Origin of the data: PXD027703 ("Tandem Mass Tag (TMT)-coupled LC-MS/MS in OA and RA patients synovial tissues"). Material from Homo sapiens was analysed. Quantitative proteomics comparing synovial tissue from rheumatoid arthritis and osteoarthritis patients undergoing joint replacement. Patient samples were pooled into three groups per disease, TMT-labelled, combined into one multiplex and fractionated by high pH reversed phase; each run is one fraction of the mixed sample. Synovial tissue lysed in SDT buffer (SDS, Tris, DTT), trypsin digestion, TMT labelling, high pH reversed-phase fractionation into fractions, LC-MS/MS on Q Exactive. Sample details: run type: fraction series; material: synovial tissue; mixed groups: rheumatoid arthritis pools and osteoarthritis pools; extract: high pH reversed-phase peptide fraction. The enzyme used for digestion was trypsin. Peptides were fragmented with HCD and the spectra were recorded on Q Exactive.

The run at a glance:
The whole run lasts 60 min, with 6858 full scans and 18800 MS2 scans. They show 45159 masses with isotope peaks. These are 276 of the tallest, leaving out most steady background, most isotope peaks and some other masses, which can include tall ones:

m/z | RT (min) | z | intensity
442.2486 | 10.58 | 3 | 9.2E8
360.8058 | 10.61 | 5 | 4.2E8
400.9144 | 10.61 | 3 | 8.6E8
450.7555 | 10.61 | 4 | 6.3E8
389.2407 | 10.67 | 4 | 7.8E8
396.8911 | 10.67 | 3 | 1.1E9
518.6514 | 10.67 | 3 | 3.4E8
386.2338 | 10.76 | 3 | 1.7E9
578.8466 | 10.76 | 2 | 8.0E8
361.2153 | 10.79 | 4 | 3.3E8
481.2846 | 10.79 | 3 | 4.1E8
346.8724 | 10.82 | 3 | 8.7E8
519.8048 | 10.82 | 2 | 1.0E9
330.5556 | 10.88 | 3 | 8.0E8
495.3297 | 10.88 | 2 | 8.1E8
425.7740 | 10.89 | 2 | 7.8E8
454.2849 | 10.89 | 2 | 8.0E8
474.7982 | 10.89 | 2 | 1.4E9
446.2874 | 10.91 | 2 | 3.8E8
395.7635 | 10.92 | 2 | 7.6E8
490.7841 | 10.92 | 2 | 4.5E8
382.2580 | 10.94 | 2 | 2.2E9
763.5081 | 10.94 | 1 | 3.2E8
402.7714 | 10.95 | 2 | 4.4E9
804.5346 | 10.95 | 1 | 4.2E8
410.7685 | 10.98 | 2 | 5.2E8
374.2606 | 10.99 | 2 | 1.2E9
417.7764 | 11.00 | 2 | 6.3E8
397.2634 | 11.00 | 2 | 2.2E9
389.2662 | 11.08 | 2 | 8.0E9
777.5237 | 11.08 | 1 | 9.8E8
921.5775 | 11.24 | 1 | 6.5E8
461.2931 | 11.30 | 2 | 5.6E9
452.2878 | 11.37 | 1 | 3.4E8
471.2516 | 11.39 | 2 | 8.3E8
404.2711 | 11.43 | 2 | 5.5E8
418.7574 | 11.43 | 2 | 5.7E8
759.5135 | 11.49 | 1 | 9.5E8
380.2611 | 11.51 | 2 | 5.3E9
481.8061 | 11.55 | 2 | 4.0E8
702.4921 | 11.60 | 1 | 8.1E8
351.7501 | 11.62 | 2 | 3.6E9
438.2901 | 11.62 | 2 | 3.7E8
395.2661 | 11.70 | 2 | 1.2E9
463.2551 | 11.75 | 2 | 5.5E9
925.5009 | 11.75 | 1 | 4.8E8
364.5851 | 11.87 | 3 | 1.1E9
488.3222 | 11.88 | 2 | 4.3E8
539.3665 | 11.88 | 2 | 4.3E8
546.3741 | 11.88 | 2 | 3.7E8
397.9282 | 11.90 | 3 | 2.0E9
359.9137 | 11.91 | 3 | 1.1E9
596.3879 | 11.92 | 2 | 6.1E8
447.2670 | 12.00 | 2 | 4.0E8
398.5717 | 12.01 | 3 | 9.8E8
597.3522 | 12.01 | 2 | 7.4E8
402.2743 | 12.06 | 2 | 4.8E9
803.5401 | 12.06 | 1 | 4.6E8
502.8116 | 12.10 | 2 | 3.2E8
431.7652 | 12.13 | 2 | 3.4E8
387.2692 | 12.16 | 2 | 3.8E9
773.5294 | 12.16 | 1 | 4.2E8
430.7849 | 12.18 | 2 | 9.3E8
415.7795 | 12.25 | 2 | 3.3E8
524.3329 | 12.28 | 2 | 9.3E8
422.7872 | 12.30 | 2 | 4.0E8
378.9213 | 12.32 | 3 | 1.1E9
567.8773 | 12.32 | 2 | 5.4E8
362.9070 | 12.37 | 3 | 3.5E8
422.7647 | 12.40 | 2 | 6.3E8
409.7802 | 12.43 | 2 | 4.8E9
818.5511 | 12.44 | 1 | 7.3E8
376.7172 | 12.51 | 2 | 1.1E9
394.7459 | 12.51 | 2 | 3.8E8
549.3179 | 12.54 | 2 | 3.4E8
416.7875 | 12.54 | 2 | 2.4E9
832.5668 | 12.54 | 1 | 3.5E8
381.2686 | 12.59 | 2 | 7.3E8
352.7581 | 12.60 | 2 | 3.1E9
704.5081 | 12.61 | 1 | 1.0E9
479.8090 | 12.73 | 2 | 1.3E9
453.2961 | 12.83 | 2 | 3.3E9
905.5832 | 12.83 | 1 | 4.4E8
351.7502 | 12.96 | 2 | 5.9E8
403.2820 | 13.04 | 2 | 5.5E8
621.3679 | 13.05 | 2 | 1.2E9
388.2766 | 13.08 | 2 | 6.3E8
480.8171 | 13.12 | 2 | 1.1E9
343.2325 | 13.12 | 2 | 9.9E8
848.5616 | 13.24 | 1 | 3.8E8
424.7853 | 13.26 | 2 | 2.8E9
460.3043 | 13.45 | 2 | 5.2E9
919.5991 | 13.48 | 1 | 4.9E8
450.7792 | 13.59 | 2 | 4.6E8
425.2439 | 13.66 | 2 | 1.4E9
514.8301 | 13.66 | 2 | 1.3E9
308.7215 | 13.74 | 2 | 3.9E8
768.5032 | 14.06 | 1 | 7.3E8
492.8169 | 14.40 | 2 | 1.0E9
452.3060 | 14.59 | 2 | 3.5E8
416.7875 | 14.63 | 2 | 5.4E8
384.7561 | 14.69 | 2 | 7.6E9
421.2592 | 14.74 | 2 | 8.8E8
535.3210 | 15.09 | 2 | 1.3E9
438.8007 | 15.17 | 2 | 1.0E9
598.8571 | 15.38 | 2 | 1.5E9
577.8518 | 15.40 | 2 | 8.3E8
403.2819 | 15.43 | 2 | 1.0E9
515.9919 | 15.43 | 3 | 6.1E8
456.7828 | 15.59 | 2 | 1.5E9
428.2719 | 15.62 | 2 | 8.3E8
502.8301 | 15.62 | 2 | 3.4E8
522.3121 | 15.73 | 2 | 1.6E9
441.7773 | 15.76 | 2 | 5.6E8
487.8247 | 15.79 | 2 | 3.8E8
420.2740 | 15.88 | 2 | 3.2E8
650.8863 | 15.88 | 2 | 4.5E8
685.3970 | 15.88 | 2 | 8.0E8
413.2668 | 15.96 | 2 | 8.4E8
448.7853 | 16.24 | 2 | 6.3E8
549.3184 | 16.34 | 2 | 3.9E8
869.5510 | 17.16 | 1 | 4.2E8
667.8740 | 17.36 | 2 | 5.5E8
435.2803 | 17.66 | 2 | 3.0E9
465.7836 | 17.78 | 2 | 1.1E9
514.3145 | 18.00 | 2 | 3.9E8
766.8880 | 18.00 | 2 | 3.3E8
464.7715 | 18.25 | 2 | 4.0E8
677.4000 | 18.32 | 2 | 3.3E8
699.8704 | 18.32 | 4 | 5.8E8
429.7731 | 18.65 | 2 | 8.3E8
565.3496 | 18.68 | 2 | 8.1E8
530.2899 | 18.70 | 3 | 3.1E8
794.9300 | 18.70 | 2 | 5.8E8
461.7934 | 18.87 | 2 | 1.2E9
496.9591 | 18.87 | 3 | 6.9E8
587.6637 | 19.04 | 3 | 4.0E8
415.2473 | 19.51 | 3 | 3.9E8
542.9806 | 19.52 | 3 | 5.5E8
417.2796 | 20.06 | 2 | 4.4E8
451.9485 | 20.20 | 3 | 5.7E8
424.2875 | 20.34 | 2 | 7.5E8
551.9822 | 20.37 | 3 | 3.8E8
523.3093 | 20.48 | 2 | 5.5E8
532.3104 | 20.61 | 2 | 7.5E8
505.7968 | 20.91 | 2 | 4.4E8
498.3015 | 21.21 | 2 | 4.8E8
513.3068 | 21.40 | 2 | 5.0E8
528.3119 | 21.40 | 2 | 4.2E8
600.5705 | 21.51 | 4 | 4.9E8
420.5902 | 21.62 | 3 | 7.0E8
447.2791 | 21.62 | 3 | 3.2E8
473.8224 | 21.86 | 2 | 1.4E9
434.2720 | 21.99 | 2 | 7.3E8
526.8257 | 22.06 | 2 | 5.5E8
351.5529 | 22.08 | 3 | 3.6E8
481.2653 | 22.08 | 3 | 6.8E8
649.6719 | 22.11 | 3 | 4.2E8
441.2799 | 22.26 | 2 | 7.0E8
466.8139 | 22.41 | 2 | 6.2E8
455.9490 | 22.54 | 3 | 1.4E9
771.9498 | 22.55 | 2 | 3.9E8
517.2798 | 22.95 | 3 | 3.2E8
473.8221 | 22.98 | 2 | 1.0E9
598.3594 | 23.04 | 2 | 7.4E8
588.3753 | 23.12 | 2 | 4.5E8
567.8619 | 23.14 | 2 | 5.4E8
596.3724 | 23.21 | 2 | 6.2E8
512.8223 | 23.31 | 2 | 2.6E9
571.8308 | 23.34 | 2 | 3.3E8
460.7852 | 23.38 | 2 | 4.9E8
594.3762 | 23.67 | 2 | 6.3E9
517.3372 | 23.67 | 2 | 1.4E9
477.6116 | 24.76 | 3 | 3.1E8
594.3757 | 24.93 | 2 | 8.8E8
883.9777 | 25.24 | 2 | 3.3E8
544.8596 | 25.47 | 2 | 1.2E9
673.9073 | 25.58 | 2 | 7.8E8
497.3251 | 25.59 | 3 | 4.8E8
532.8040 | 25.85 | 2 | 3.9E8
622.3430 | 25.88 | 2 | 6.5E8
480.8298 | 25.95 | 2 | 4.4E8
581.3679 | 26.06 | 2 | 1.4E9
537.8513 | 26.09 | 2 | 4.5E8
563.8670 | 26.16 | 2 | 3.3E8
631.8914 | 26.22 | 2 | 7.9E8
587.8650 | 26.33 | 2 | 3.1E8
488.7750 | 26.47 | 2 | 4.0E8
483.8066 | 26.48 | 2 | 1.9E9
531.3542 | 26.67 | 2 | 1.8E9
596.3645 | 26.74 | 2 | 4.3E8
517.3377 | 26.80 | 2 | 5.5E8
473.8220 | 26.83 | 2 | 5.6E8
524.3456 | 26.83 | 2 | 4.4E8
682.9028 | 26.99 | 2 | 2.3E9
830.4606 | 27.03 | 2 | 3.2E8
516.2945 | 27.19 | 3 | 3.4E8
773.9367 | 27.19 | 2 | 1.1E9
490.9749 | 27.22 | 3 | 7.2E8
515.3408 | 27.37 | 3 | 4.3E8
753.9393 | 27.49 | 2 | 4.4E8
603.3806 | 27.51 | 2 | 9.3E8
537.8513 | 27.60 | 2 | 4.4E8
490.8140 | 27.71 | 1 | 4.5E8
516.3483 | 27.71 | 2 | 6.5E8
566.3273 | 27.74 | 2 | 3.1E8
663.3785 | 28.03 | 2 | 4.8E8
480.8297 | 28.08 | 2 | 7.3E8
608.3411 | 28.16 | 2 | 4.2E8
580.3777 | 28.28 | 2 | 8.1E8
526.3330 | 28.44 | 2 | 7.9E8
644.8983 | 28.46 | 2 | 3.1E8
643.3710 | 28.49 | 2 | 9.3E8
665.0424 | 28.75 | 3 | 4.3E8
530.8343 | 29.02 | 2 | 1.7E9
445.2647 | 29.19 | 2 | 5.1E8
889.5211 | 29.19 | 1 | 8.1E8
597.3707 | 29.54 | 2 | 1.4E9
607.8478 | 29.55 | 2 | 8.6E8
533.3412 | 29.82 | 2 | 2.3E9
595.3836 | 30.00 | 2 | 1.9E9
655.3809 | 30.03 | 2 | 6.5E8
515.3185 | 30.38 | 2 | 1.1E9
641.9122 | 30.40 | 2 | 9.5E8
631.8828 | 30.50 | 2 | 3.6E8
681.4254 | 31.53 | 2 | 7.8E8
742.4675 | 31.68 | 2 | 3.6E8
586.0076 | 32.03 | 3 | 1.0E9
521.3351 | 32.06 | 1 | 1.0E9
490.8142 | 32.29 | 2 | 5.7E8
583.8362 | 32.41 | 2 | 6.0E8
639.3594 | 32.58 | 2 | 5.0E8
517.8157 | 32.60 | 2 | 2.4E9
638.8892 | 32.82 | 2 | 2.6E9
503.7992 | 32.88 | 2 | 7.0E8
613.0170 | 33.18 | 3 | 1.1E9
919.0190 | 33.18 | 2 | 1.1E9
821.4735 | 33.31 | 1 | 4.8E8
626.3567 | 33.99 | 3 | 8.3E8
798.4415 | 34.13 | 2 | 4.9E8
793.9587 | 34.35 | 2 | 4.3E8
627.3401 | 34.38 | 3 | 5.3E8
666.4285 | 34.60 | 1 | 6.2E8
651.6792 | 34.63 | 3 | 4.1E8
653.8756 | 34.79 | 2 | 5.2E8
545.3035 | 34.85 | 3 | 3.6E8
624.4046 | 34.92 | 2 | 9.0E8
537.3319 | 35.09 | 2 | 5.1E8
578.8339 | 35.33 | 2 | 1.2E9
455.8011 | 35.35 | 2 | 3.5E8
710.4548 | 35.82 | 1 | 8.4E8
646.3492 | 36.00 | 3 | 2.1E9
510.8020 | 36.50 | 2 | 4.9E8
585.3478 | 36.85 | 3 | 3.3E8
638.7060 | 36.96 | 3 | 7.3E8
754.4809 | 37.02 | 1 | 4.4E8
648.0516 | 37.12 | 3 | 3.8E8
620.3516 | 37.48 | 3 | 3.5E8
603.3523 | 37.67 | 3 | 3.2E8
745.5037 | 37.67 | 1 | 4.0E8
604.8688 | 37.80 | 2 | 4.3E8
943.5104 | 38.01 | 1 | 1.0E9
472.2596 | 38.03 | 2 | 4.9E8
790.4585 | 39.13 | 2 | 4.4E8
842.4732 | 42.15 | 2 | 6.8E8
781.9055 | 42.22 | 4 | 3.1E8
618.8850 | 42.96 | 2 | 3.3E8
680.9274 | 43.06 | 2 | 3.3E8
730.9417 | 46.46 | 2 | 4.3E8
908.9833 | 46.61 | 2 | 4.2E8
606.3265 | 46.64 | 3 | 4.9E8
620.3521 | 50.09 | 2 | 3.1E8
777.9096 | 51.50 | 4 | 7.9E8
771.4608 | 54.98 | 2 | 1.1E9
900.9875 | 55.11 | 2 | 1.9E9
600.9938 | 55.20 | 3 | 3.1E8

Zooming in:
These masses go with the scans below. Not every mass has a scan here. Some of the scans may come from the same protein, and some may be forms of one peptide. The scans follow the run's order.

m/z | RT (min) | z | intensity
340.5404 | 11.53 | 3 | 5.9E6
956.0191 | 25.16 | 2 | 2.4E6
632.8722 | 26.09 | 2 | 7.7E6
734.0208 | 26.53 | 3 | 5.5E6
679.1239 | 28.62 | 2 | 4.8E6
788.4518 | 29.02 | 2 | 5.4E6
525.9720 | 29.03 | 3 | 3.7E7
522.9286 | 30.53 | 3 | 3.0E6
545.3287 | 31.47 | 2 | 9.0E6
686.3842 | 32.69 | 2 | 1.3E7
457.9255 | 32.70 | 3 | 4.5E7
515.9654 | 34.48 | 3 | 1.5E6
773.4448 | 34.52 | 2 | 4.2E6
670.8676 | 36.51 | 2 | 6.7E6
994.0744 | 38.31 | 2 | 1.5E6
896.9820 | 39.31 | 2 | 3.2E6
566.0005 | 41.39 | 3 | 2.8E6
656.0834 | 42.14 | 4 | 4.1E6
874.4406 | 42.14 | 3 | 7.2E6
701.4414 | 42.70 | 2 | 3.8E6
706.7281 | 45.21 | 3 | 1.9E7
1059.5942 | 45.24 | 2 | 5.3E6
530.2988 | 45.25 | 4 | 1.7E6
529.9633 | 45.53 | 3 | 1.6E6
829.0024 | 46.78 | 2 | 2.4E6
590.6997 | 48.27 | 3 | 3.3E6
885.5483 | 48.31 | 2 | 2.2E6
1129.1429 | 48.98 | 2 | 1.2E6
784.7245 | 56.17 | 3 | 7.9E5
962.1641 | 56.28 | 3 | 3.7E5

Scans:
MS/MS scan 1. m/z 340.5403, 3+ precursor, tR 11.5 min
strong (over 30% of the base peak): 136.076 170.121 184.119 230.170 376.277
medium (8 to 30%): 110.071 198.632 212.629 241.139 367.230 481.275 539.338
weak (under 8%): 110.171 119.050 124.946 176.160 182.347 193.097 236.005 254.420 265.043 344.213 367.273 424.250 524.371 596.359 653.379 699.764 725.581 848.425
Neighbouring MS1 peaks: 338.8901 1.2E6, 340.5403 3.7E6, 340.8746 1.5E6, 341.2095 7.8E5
Assigned peaks: nothing assigned
Suggested sequence: unassigned

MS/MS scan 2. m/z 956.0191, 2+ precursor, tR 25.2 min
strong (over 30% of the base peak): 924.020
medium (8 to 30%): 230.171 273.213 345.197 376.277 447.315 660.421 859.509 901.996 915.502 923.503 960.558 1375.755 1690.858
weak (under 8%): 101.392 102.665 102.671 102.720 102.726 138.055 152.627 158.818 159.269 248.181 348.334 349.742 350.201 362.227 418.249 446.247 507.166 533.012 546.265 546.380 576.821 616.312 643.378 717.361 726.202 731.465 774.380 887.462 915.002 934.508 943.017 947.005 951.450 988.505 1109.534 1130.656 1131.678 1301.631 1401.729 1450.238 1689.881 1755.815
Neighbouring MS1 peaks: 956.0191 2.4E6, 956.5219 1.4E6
Assigned peaks:
376.277  y1 +K(tmt)
447.315  y2 +A
546.380  y3 +V
660.421  y4 +N
731.465  y5 +A
859.509  y7 +GA
960.558  y8 +T
1130.656  y10 +GL
345.197  b1 +(tmt)-D
446.247  b2 +T
951.450  b7
1109.534  b9 +TG
616.312  b4-CH4SO
717.361  b5-CH4SO
774.380  b6-CH4SO
887.462  b7-CH4SO
418.249  a2
924.020  parent-CH4SO++
947.005  parent-H2O++
230.171  intact tag
Suggested sequence: (tmt)-DTM(ox)STGLTGAANVAK(tmt)
Match confidence: 99%

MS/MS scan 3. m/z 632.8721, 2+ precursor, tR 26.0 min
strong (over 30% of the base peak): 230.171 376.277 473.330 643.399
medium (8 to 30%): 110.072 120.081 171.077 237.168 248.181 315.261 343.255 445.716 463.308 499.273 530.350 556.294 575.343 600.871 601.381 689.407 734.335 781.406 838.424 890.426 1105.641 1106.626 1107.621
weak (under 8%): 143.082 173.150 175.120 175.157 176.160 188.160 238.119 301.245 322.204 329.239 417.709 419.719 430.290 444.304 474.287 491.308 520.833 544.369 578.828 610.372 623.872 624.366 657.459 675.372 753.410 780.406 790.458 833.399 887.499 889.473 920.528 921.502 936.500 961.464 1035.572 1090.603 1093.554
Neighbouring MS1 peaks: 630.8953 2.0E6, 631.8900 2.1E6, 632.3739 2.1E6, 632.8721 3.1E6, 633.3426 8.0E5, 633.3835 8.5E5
Assigned peaks:
376.277  y1 +K(tmt)
463.308  y2 +S
689.407  y4 +PE
790.458  y5 +T
921.502  y6 +M
343.255  b1 +(tmt)-L
575.343  b3 +MT
315.261  a1
230.171  intact tag
Suggested sequence: (tmt)-LMTPESK(tmt) via the M+1 peak
Match confidence: 90%

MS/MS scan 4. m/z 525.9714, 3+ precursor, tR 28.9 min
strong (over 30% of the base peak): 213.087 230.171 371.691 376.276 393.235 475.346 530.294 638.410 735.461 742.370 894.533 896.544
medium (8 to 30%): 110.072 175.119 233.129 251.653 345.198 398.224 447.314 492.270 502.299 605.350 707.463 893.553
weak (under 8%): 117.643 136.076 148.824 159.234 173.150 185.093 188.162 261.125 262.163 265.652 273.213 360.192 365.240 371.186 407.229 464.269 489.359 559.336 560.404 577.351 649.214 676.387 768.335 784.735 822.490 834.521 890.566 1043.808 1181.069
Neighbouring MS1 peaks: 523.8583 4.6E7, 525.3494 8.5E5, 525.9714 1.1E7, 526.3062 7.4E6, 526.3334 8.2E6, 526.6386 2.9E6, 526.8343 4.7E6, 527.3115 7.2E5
Assigned peaks:
376.276  y1 +K(tmt)
475.346  y2 +V
638.410  y3 +Y
735.461  y4 +P
393.235  b1 +(tmt)-Y
530.294  b2 +H
265.652  b2++
742.370  b4 +PD
371.691  b4++
365.240  a1
502.299  a2
185.093  int(PD-CO)
213.087  int(PD)
233.129  int(PY-CO)
261.125  int(PY)
360.192  int(VPY)
110.072  immonium H
136.076  immonium Y
230.171  intact tag
Suggested sequence: (tmt)-YHPDVPYVK(tmt)
Match confidence: 99%

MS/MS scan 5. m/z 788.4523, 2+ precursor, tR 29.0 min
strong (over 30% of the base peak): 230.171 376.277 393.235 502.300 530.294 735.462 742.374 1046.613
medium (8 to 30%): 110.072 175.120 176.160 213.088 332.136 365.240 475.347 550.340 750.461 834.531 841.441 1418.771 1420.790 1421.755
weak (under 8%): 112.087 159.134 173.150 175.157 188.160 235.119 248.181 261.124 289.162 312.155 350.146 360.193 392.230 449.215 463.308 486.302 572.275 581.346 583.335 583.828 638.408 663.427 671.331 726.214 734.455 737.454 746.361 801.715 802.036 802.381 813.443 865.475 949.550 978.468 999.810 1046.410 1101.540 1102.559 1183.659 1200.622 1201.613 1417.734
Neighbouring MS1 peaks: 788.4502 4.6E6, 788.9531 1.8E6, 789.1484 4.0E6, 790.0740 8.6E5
Same neutral mass as scan 4, at another charge and at about the same time. Shared peaks include that scan's b1, b2, b4, y1, y2, y3 and y4.
Assigned peaks:
376.277  y1 +K(tmt)
475.347  y2 +V
638.408  y3 +Y
735.462  y4 +P
834.531  y5 +V
949.550  y6 +D
1046.613  y7 +P
1183.659  y8 +H
393.235  b1 +(tmt)-Y
530.294  b2 +H
742.374  b4 +PD
841.441  b5 +V
1200.622  b8 +PYV
583.335  y8-H2O++
583.828  y8-NH3++
365.240  a1
502.300  a2
813.443  a5
213.088  int(PD)
235.119  int(HP)
261.124  int(PY)
312.155  int(PDV)
350.146  int(HPD)
360.193  int(VPY)
449.215  int(HPDV)
572.275  int(PDVPY)
110.072  immonium H
230.171  intact tag
Suggested sequence: (tmt)-YHPDVPYVK(tmt)
Match confidence: 99%

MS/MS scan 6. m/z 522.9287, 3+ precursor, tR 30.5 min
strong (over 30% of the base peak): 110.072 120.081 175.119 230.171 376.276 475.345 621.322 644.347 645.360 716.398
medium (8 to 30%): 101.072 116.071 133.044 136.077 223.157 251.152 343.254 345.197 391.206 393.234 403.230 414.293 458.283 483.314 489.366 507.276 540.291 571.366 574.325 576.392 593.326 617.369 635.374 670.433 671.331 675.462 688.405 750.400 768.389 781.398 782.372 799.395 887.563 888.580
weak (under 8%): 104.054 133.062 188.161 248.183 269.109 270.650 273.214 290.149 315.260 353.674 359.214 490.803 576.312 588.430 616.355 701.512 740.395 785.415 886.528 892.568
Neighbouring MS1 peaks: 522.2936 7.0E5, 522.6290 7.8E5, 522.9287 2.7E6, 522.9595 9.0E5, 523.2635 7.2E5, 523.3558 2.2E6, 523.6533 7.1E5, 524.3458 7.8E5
Assigned peaks:
175.119  y1 +R
290.149  y2 +D
403.230  y3 +L
540.291  y4 +H
270.650  y4++
671.331  y5 +M
799.395  y6 +Q
393.234  b1 +(tmt)-Y
507.276  b2 +N
621.322  b3 +N
768.389  b4 +F
782.372  y6-NH3
593.326  a3
740.395  a4
101.072  immonium Q
104.054  immonium M
110.072  immonium H
120.081  immonium F
136.077  immonium Y
230.171  intact tag
Suggested sequence: (tmt)-YNNFQMHLDR
Match confidence: 99%
Likely also present: (tmt)-IAC(cam)AAVDC(cam)VK(tmt) (3+), giving y1 376.276, b2 414.293, y2 475.345, b3 574.325, y3 635.374, b4 645.360, b5 716.398, y4 750.400

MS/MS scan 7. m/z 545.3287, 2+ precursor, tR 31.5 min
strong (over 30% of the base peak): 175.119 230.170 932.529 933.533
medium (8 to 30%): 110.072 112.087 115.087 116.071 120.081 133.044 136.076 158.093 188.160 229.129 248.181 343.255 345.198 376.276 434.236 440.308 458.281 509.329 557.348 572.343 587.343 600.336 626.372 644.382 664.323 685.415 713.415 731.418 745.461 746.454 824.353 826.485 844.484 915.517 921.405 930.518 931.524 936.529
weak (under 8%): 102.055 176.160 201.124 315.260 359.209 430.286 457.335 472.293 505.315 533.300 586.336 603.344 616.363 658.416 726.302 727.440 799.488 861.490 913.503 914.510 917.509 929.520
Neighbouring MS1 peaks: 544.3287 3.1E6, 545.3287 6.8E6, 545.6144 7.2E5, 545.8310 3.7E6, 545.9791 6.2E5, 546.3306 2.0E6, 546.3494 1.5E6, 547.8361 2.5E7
Assigned peaks:
175.119  y1 +R
533.300  y5
745.461  y7 +LV
345.198  b1 +(tmt)-D
458.281  b2 +L
557.348  b3 +V
644.382  b4 +S
731.418  b5 +S
844.484  b6 +L
915.517  b7 +A
158.093  y1-NH3
229.129  y2-NH3
727.440  y7-H2O
626.372  b4-H2O
713.415  b5-H2O
826.485  b6-H2O
430.286  a2
112.087  immonium R-NH3
230.170  intact tag
Suggested sequence: (tmt)-DLVSSLAR
Match confidence: 99%

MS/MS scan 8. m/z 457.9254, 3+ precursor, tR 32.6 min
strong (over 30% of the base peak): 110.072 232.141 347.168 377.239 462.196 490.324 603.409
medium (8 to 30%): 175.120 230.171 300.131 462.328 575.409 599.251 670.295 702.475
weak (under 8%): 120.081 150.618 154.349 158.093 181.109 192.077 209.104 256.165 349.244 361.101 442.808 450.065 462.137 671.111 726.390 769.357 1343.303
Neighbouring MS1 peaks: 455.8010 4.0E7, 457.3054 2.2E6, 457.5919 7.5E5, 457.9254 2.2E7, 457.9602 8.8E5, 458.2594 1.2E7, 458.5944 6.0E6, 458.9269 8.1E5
Assigned peaks:
175.120  y1 +R
232.141  y2 +G
347.168  y3 +D
462.196  y4 +D
599.251  y5 +H
300.131  y5++
670.295  y6 +A
769.357  y7 +V
377.239  b1 +(tmt)-F
490.324  b2 +L
603.409  b3 +I
702.475  b4 +V
158.093  y1-NH3
349.244  a1
462.328  a2
575.409  a3
181.109  int(AH-CO)
209.104  int(AH)
110.072  immonium H
120.081  immonium F
230.171  intact tag
Suggested sequence: (tmt)-FLIVAHDDGR
Match confidence: 99%

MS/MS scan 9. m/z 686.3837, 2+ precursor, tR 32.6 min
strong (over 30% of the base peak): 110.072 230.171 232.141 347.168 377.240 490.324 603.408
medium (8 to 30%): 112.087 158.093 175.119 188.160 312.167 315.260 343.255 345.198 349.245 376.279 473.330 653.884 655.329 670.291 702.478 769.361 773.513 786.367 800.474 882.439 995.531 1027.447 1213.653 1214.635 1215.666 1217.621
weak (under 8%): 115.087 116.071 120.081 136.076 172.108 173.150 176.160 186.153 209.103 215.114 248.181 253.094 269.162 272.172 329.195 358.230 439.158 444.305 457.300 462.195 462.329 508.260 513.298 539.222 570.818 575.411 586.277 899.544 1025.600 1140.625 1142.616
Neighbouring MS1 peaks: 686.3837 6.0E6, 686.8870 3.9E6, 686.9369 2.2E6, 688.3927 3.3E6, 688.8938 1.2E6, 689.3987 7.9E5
The same neutral mass as scan 8, at another charge and at about the same time. Shared peaks include scan 8's b3, b4, y1, y2, y3, y4, y6 and y7.
Assigned peaks:
175.119  y1 +R
232.141  y2 +G
347.168  y3 +D
462.195  y4 +D
670.291  y6 +AH
769.361  y7 +V
882.439  y8 +I
995.531  y9 +L
377.240  b1 +(tmt)-F
490.324  b2 +L
603.408  b3 +I
702.478  b4 +V
773.513  b5 +A
1025.600  b7 +HD
513.298  b7++
1140.625  b8 +D
570.818  b8++
158.093  y1-NH3
215.114  y2-NH3
349.245  a1
462.329  a2
575.411  a3
209.103  int(AH)
253.094  int(HD)
439.158  int(AHDD)
110.072  immonium H
112.087  immonium R-NH3
120.081  immonium F
230.171  intact tag
Suggested sequence: (tmt)-FLIVAHDDGR
Match confidence: 99%
Likely also present: (tmt)-DYFMPC(cam)PGR (2+), giving y3 329.195, b2 508.260, y5 586.277, b3 655.329, b4 786.367, y8 1027.447

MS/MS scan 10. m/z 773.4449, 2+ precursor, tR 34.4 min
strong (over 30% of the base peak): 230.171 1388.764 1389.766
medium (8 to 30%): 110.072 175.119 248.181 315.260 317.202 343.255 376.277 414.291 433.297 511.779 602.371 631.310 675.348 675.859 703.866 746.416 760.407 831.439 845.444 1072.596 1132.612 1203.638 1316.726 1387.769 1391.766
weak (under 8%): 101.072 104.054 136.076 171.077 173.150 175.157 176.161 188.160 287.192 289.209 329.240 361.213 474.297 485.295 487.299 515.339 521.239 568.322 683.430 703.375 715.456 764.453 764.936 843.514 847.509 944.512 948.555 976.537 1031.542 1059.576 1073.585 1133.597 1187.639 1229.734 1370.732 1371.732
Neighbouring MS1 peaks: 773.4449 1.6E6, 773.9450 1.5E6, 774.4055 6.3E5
Assigned peaks:
175.119  y1 +R
487.299  y4 +QAL
703.375  y6 +SE
831.439  y8 +GA
944.512  y9 +L
1031.542  y10 +S
1132.612  y11 +T
1203.638  y12 +A
343.255  b1 +(tmt)-L
414.291  b2 +A
515.339  b3 +T
602.371  b4 +S
715.456  b5 +L
843.514  b7 +GA
1059.576  b9 +SE
1187.639  b10 +Q
315.260  a1
764.936  parent-NH3++
101.072  immonium Q
230.171  intact tag
Suggested sequence: (tmt)-LATSLGASEQALR
Match confidence: 99%

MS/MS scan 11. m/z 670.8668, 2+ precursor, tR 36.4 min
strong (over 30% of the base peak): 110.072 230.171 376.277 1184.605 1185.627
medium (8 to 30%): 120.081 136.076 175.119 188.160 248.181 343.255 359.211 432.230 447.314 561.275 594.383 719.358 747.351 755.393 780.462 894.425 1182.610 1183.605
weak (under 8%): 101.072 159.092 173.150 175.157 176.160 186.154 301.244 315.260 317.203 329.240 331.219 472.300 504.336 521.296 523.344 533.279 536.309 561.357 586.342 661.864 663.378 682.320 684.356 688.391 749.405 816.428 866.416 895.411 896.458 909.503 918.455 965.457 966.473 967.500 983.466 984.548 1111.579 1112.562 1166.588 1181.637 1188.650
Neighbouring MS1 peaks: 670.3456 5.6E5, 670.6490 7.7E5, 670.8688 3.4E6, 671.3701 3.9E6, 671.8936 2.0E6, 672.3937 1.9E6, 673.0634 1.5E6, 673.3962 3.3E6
Assigned peaks:
376.277  y1 +K(tmt)
447.314  y2 +A
594.383  y3 +F
780.462  y4 +W
909.503  y5 +E
317.203  b1 +(tmt)-S
432.230  b2 +D
561.275  b3 +E
747.351  b4 +W
894.425  b5 +F
965.457  b6 +A
533.279  a3
719.358  a4
661.864  parent-H2O++
120.081  immonium F
159.092  immonium W
230.171  intact tag
Suggested sequence: (tmt)-SDEWFAK(tmt)
Match confidence: 99%

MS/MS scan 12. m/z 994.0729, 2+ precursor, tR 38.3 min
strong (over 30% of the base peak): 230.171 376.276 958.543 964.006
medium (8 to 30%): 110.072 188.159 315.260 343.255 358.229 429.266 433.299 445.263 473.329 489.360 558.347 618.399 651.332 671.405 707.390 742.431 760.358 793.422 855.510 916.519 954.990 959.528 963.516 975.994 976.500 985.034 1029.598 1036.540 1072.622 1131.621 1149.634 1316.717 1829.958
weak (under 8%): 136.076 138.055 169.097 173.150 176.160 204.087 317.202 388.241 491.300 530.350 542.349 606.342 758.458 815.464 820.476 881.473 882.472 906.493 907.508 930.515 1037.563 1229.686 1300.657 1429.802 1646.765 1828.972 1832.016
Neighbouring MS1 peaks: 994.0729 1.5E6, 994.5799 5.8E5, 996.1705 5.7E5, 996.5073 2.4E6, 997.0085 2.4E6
Assigned peaks:
376.276  y1 +K(tmt)
489.360  y2 +L
618.399  y3 +E
958.543  y6 +PQD
1229.686  y9 +GTL
1316.717  y10 +S
1429.802  y11 +L
317.202  b1 +(tmt)-S
445.263  b2 +Q
558.347  b3 +I
758.458  b5 +LS
916.519  b7 +GT
1029.598  b8 +L
606.342  y9-H2O++
530.350  a3
230.171  intact tag
Suggested sequence: (tmt)-SQILSGTLPQDELK(tmt)
Match confidence: 90%

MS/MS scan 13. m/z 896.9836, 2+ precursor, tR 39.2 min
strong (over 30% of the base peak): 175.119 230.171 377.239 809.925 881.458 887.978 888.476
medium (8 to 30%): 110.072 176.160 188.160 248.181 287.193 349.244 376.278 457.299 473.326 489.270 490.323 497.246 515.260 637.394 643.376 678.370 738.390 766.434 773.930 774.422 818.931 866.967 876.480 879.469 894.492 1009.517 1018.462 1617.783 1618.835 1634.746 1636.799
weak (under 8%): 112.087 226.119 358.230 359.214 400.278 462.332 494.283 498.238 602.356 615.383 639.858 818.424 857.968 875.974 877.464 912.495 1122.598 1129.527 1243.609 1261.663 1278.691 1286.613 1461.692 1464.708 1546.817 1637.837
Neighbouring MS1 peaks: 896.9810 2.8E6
Assigned peaks:
175.119  y1 +R
515.260  y4 +PQD
912.495  y7 +QIR
377.239  b1 +(tmt)-F
490.323  b2 +I
637.394  b3 +F
766.434  b4 +E
881.458  b5 +D
1009.517  b6 +Q
1122.598  b7 +I
1278.691  b8 +R
639.858  b8++
1618.835  b11 +PQD
809.925  b11++
497.246  y4-H2O
498.238  y4-NH3
894.492  y7-H2O
1286.613  y10-NH3
1261.663  b8-NH3
349.244  a1
462.332  a2
887.978  parent-H2O++
888.476  parent-NH3++
226.119  int(PQ)
112.087  immonium R-NH3
230.171  intact tag
Suggested sequence: (tmt)-FIFEDQIRPQDR
Match confidence: 99%

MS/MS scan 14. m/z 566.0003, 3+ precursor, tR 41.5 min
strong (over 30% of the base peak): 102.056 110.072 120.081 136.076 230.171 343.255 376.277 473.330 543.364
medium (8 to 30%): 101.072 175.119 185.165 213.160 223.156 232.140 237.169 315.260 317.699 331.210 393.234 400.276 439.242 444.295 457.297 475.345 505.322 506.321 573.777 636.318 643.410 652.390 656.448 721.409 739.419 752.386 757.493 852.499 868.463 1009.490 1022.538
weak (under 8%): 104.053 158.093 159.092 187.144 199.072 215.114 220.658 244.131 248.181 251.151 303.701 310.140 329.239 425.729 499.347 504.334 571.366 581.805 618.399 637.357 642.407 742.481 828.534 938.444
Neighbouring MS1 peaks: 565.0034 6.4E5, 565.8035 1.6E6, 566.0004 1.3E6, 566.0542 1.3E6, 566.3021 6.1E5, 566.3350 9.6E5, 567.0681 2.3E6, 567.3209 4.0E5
Assigned peaks:
175.119  y1 +R
232.140  y2 +G
331.210  y3 +V
444.295  y4 +L
543.364  y5 +V
656.448  y6 +L
757.493  y7 +T
828.534  y8 +A
343.255  b1 +(tmt)-I
652.390  b4 +PPD
739.419  b5 +S
868.463  b6 +E
158.093  y1-NH3
215.114  y2-NH3
721.409  b5-H2O
1022.538  b8-H2O
315.260  a1
310.140  int(PPD)
102.056  immonium E
230.171  intact tag
Suggested sequence: (tmt)-IPPDSEATLVLVGR
Match confidence: 99%

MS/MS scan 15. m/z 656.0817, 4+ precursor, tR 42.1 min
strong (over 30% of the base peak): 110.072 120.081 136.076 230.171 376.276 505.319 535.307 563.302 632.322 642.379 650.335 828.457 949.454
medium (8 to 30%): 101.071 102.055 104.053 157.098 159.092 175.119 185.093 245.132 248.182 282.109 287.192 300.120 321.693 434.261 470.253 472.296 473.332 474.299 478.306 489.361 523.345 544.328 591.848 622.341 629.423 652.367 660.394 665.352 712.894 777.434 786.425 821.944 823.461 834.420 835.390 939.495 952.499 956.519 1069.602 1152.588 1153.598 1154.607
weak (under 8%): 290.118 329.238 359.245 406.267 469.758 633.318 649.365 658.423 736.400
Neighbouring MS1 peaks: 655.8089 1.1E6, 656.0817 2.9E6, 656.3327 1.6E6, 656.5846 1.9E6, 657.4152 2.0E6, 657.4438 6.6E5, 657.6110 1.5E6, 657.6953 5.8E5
Assigned peaks:
376.276  y1 +K(tmt)
505.319  y2 +E
642.379  y3 +H
321.693  y3++
828.457  y4 +W
956.519  y5 +Q
1069.602  y6 +L
535.307  y6++
591.848  y7++ +L
736.400  y10++ +SAM
287.192  b1 +(tmt)-G
434.261  b2 +F
563.302  b3 +E
650.335  b4 +S
834.420  b6 +PS
949.454  b7 +D
939.495  y5-NH3
469.758  y5-H2O++
470.253  y5-NH3++
632.322  b4-H2O
406.267  a2
622.341  a4
157.098  int(SP-CO)
185.093  int(SP)
245.132  int(ML)
282.109  int(PSD-H2O)
290.118  int(SAM)
300.120  int(PSD)
101.071  immonium Q
102.055  immonium E
104.053  immonium M
110.072  immonium H
120.081  immonium F
159.092  immonium W
230.171  intact tag
Suggested sequence: (tmt)-GFESPSDNSSAMLLQWHEK(tmt)
Match confidence: 99%

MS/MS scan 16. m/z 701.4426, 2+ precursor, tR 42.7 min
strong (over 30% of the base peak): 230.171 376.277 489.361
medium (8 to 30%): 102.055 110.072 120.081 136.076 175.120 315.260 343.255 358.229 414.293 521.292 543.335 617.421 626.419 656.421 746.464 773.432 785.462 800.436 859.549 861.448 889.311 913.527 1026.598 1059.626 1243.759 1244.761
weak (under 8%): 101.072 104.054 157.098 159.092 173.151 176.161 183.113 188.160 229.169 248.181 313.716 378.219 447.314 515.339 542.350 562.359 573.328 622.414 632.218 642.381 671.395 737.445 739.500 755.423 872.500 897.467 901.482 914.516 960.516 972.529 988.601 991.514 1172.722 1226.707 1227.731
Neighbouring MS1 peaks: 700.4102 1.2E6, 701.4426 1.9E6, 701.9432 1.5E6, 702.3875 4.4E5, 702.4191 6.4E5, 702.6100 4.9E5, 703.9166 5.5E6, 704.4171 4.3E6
Assigned peaks:
376.277  y1 +K(tmt)
489.361  y2 +L
617.421  y4 +AG
1059.626  y8
343.255  b1 +(tmt)-L
785.462  b5
913.527  b7 +AG
1026.598  b8 +L
315.260  a1
230.171  intact tag
Suggested sequence: (tmt)-LDLDVAGLK(tmt)
Match confidence: 65%
Next best: (tmt)-IEAQELLK(tmt) 20%
More than one peptide fits the precursor and some of the fragments.

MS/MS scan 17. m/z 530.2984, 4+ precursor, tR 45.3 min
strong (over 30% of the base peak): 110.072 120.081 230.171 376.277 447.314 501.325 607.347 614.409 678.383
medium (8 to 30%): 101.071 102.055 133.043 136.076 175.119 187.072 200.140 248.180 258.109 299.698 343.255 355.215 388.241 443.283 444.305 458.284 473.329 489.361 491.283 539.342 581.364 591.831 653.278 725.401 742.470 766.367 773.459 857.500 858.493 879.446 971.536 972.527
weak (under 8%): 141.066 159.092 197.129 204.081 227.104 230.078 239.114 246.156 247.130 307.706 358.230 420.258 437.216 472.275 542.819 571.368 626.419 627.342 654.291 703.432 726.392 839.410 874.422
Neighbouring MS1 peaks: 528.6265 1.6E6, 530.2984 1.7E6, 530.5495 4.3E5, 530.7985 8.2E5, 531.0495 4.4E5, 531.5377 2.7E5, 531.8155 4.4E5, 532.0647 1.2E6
Assigned peaks:
376.277  y1 +K(tmt)
447.314  y2 +A
607.347  y3 +C(cam)
678.383  y4 +A
388.241  b2 +(tmt)-SA
501.325  b3 +L
614.409  b4 +L
742.470  b5 +Q
857.500  b6 +D
971.536  b7 +N
473.329  a3
258.109  int(ADA)
101.071  immonium Q
133.043  immonium C(cam)
230.171  intact tag
Suggested sequence: (tmt)-SALLQDNIADAVAC(cam)AK(tmt)
Match confidence: 99%

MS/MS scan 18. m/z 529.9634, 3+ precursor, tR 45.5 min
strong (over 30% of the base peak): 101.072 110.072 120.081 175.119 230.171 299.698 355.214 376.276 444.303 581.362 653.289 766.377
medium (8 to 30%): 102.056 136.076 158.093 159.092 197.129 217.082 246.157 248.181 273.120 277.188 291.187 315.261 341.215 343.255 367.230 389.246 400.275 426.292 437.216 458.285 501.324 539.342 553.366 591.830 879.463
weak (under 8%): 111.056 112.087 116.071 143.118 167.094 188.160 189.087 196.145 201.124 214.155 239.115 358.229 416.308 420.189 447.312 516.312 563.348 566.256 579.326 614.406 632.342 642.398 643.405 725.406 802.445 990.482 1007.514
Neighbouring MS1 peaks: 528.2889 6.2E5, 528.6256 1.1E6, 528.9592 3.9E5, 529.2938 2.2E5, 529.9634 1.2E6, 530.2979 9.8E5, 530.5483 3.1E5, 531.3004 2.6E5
Assigned peaks:
175.119  y1 +R
437.216  y3 +FD
566.256  y4 +E
653.289  y5 +S
766.377  y6 +L
879.463  y7 +L
1007.514  y8 +Q
343.255  b1 +(tmt)-L
444.303  b2 +T
581.362  b3 +H
291.187  b3++
355.214  b4++ +Q
158.093  y1-NH3
273.120  y2-NH3
420.189  y3-NH3
426.292  b2-H2O
563.348  b3-H2O
315.261  a1
416.308  a2
553.366  a3
189.087  int(SE-CO)
201.124  int(LS)
217.082  int(SE)
239.115  int(TH)
101.072  immonium Q
102.056  immonium E
110.072  immonium H
112.087  immonium R-NH3
120.081  immonium F
230.171  intact tag
Suggested sequence: (tmt)-LTHQLLSEFDR
Match confidence: 99%

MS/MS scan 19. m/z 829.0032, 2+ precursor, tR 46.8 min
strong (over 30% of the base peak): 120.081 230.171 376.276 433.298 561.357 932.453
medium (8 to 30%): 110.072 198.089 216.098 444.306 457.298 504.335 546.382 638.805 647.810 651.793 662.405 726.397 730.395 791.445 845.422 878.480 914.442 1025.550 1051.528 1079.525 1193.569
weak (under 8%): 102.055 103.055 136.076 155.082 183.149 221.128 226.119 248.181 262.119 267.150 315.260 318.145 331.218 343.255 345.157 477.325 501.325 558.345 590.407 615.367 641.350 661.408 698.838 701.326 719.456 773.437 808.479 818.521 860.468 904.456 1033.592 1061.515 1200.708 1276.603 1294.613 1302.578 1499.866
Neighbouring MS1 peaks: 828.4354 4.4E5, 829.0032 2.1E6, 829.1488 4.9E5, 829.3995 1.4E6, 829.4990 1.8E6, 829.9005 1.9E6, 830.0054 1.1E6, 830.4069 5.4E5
Assigned peaks:
376.276  y1 +K(tmt)
477.325  y2 +T
590.407  y3 +L
719.456  y4 +E
818.521  y5 +V
1200.708  y9
343.255  b1 +(tmt)-L
457.298  b2 +N
726.397  b5 +PGD
315.260  a1
102.055  immonium E
230.171  intact tag
Suggested sequence: (tmt)-LNPGDIVELTK(tmt)
Match confidence: 90%

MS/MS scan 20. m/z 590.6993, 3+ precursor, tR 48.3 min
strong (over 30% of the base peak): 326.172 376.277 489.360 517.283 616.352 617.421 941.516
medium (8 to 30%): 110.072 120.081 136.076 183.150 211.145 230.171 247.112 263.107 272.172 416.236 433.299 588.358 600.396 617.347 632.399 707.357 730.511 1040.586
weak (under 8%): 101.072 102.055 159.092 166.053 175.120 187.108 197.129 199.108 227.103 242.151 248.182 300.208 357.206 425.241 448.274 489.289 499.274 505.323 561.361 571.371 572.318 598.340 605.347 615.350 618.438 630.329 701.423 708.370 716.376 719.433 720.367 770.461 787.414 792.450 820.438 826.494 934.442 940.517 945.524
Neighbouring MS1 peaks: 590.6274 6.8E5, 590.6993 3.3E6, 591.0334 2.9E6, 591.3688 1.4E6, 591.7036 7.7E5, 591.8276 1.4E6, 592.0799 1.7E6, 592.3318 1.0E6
Assigned peaks:
376.277  y1 +K(tmt)
489.360  y2 +I
617.421  y3 +Q
730.511  y4 +L
416.236  b2 +(tmt)-GE
517.283  b3 +T
616.352  b4 +V
826.494  b6 +PL
941.516  b7 +D
1040.586  b8 +V
600.396  y3-NH3
499.274  b3-H2O
598.340  b4-H2O
489.289  a3
588.358  a4
183.150  int(PL-CO)
197.129  int(VP)
211.145  int(PL)
242.151  int(LQ)
326.172  int(PLD)
425.241  int(VPLD)
101.072  immonium Q
102.055  immonium E
230.171  intact tag
Suggested sequence: (tmt)-GETVPLDVLQIK(tmt)
Match confidence: 99%

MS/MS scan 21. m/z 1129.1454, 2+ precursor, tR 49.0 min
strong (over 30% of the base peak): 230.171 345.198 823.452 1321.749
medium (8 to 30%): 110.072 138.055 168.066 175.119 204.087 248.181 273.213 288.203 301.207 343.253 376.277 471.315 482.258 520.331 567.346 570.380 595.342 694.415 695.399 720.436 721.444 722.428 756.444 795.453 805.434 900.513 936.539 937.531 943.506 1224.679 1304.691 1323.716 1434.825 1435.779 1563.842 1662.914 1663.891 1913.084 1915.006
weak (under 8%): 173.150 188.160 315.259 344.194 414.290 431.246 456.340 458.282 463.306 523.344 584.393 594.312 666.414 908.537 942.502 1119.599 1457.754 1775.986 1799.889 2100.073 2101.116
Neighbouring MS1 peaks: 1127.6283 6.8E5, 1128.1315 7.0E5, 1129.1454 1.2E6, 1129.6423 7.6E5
Assigned peaks: nothing assigned
Suggested sequence: no confident match

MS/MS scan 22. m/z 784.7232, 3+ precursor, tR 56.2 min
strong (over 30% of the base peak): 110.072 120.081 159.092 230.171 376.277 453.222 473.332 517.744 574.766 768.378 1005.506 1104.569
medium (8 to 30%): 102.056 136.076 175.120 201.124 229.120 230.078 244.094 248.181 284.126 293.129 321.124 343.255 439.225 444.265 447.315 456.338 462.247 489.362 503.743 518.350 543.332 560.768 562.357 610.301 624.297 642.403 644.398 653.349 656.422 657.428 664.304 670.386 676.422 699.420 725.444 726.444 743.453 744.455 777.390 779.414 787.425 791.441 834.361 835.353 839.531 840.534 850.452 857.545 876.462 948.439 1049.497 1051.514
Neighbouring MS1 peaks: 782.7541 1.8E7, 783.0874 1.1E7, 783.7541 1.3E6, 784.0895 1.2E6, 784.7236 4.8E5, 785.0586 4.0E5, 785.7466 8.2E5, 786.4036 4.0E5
Assigned peaks:
175.120  y1 +R
462.247  y3 +WT
664.304  y5 +SD
777.390  y6 +L
876.462  y7 +V
1005.506  y8 +E
1104.569  y9 +V
653.349  b3 +(tmt)-FFE
768.378  b4 +D
453.222  b5++ +H
517.744  b6++ +E
574.766  b7++ +N
624.297  b8++ +V
102.056  immonium E
110.072  immonium H
120.081  immonium F
159.092  immonium W
230.171  intact tag
Suggested sequence: (tmt)-FFEDHENVVEVLSDWTR via the M+1 peak
Match confidence: 99%

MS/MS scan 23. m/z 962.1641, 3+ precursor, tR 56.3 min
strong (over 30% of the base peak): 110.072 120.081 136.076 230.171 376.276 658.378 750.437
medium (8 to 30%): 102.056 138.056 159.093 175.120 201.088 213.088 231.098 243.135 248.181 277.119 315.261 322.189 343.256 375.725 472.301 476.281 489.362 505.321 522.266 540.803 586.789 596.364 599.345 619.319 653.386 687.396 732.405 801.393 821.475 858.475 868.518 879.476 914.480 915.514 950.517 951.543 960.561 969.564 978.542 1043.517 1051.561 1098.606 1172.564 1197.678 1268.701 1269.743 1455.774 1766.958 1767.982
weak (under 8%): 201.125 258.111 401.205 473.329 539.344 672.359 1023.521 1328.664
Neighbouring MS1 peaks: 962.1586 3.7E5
Assigned peaks: nothing assigned
Suggested sequence: none found

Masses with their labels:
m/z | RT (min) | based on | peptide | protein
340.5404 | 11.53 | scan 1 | unknown | -
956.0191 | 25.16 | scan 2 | (tmt)-DTM(ox)STGLTGAANVAK(tmt) | PLIN4
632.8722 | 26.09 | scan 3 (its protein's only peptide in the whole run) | (tmt)-LMTPESK(tmt) via the M+1 peak | ECHDC1 (rests on one peptide)
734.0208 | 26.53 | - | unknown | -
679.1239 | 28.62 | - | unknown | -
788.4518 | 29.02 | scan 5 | (tmt)-YHPDVPYVK(tmt) | SLC4A1
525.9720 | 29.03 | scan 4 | (tmt)-YHPDVPYVK(tmt) | SLC4A1
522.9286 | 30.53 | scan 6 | (tmt)-YNNFQMHLDR | SEC24D
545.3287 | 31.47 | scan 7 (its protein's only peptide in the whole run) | (tmt)-DLVSSLAR | IDUA (rests on one peptide)
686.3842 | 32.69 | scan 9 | (tmt)-FLIVAHDDGR | FSCN1
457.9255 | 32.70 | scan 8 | (tmt)-FLIVAHDDGR | FSCN1
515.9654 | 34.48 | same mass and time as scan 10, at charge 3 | (tmt)-LATSLGASEQALR | LPCAT3
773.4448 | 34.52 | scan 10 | (tmt)-LATSLGASEQALR | LPCAT3
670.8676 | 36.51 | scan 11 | (tmt)-SDEWFAK(tmt) | GLOD4
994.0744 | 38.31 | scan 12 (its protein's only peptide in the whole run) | (tmt)-SQILSGTLPQDELK(tmt) | DOCK1 (rests on one peptide)
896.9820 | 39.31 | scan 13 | (tmt)-FIFEDQIRPQDR | SLC4A1
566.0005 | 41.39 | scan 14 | (tmt)-IPPDSEATLVLVGR | SLC4A1
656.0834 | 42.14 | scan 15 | (tmt)-GFESPSDNSSAMLLQWHEK(tmt) | ARPC5
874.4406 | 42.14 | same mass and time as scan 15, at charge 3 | (tmt)-GFESPSDNSSAMLLQWHEK(tmt) | ARPC5
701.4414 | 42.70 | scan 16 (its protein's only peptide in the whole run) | (tmt)-LDLDVAGLK(tmt) (uncertain) | AOC2, if the peptide is right (rests on one peptide)
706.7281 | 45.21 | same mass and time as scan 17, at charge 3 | (tmt)-SALLQDNIADAVAC(cam)AK(tmt) | LYZ
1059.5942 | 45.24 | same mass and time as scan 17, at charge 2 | (tmt)-SALLQDNIADAVAC(cam)AK(tmt) | LYZ
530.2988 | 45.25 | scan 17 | (tmt)-SALLQDNIADAVAC(cam)AK(tmt) | LYZ
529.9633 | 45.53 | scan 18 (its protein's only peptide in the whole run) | (tmt)-LTHQLLSEFDR | NTAN1 (rests on one peptide)
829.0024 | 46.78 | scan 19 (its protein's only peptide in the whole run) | (tmt)-LNPGDIVELTK(tmt) | VAV1 (rests on one peptide)
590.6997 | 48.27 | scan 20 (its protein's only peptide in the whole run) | (tmt)-GETVPLDVLQIK(tmt) | AGK (rests on one peptide)
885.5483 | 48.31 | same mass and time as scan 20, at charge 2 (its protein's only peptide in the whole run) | (tmt)-GETVPLDVLQIK(tmt) | AGK (rests on one peptide)
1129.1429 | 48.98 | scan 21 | unknown | -
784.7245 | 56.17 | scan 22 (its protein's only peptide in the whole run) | (tmt)-FFEDHENVVEVLSDWTR via the M+1 peak | APBB1IP (rests on one peptide)
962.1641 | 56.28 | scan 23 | unknown | -

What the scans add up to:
- Scans 4, 5, 13 and 14: 3 peptides of Band 3 anion transport protein (SLC4A1, P02730). These scans cover residues 139-150, 220-233 and 818-826 of its 911 residues.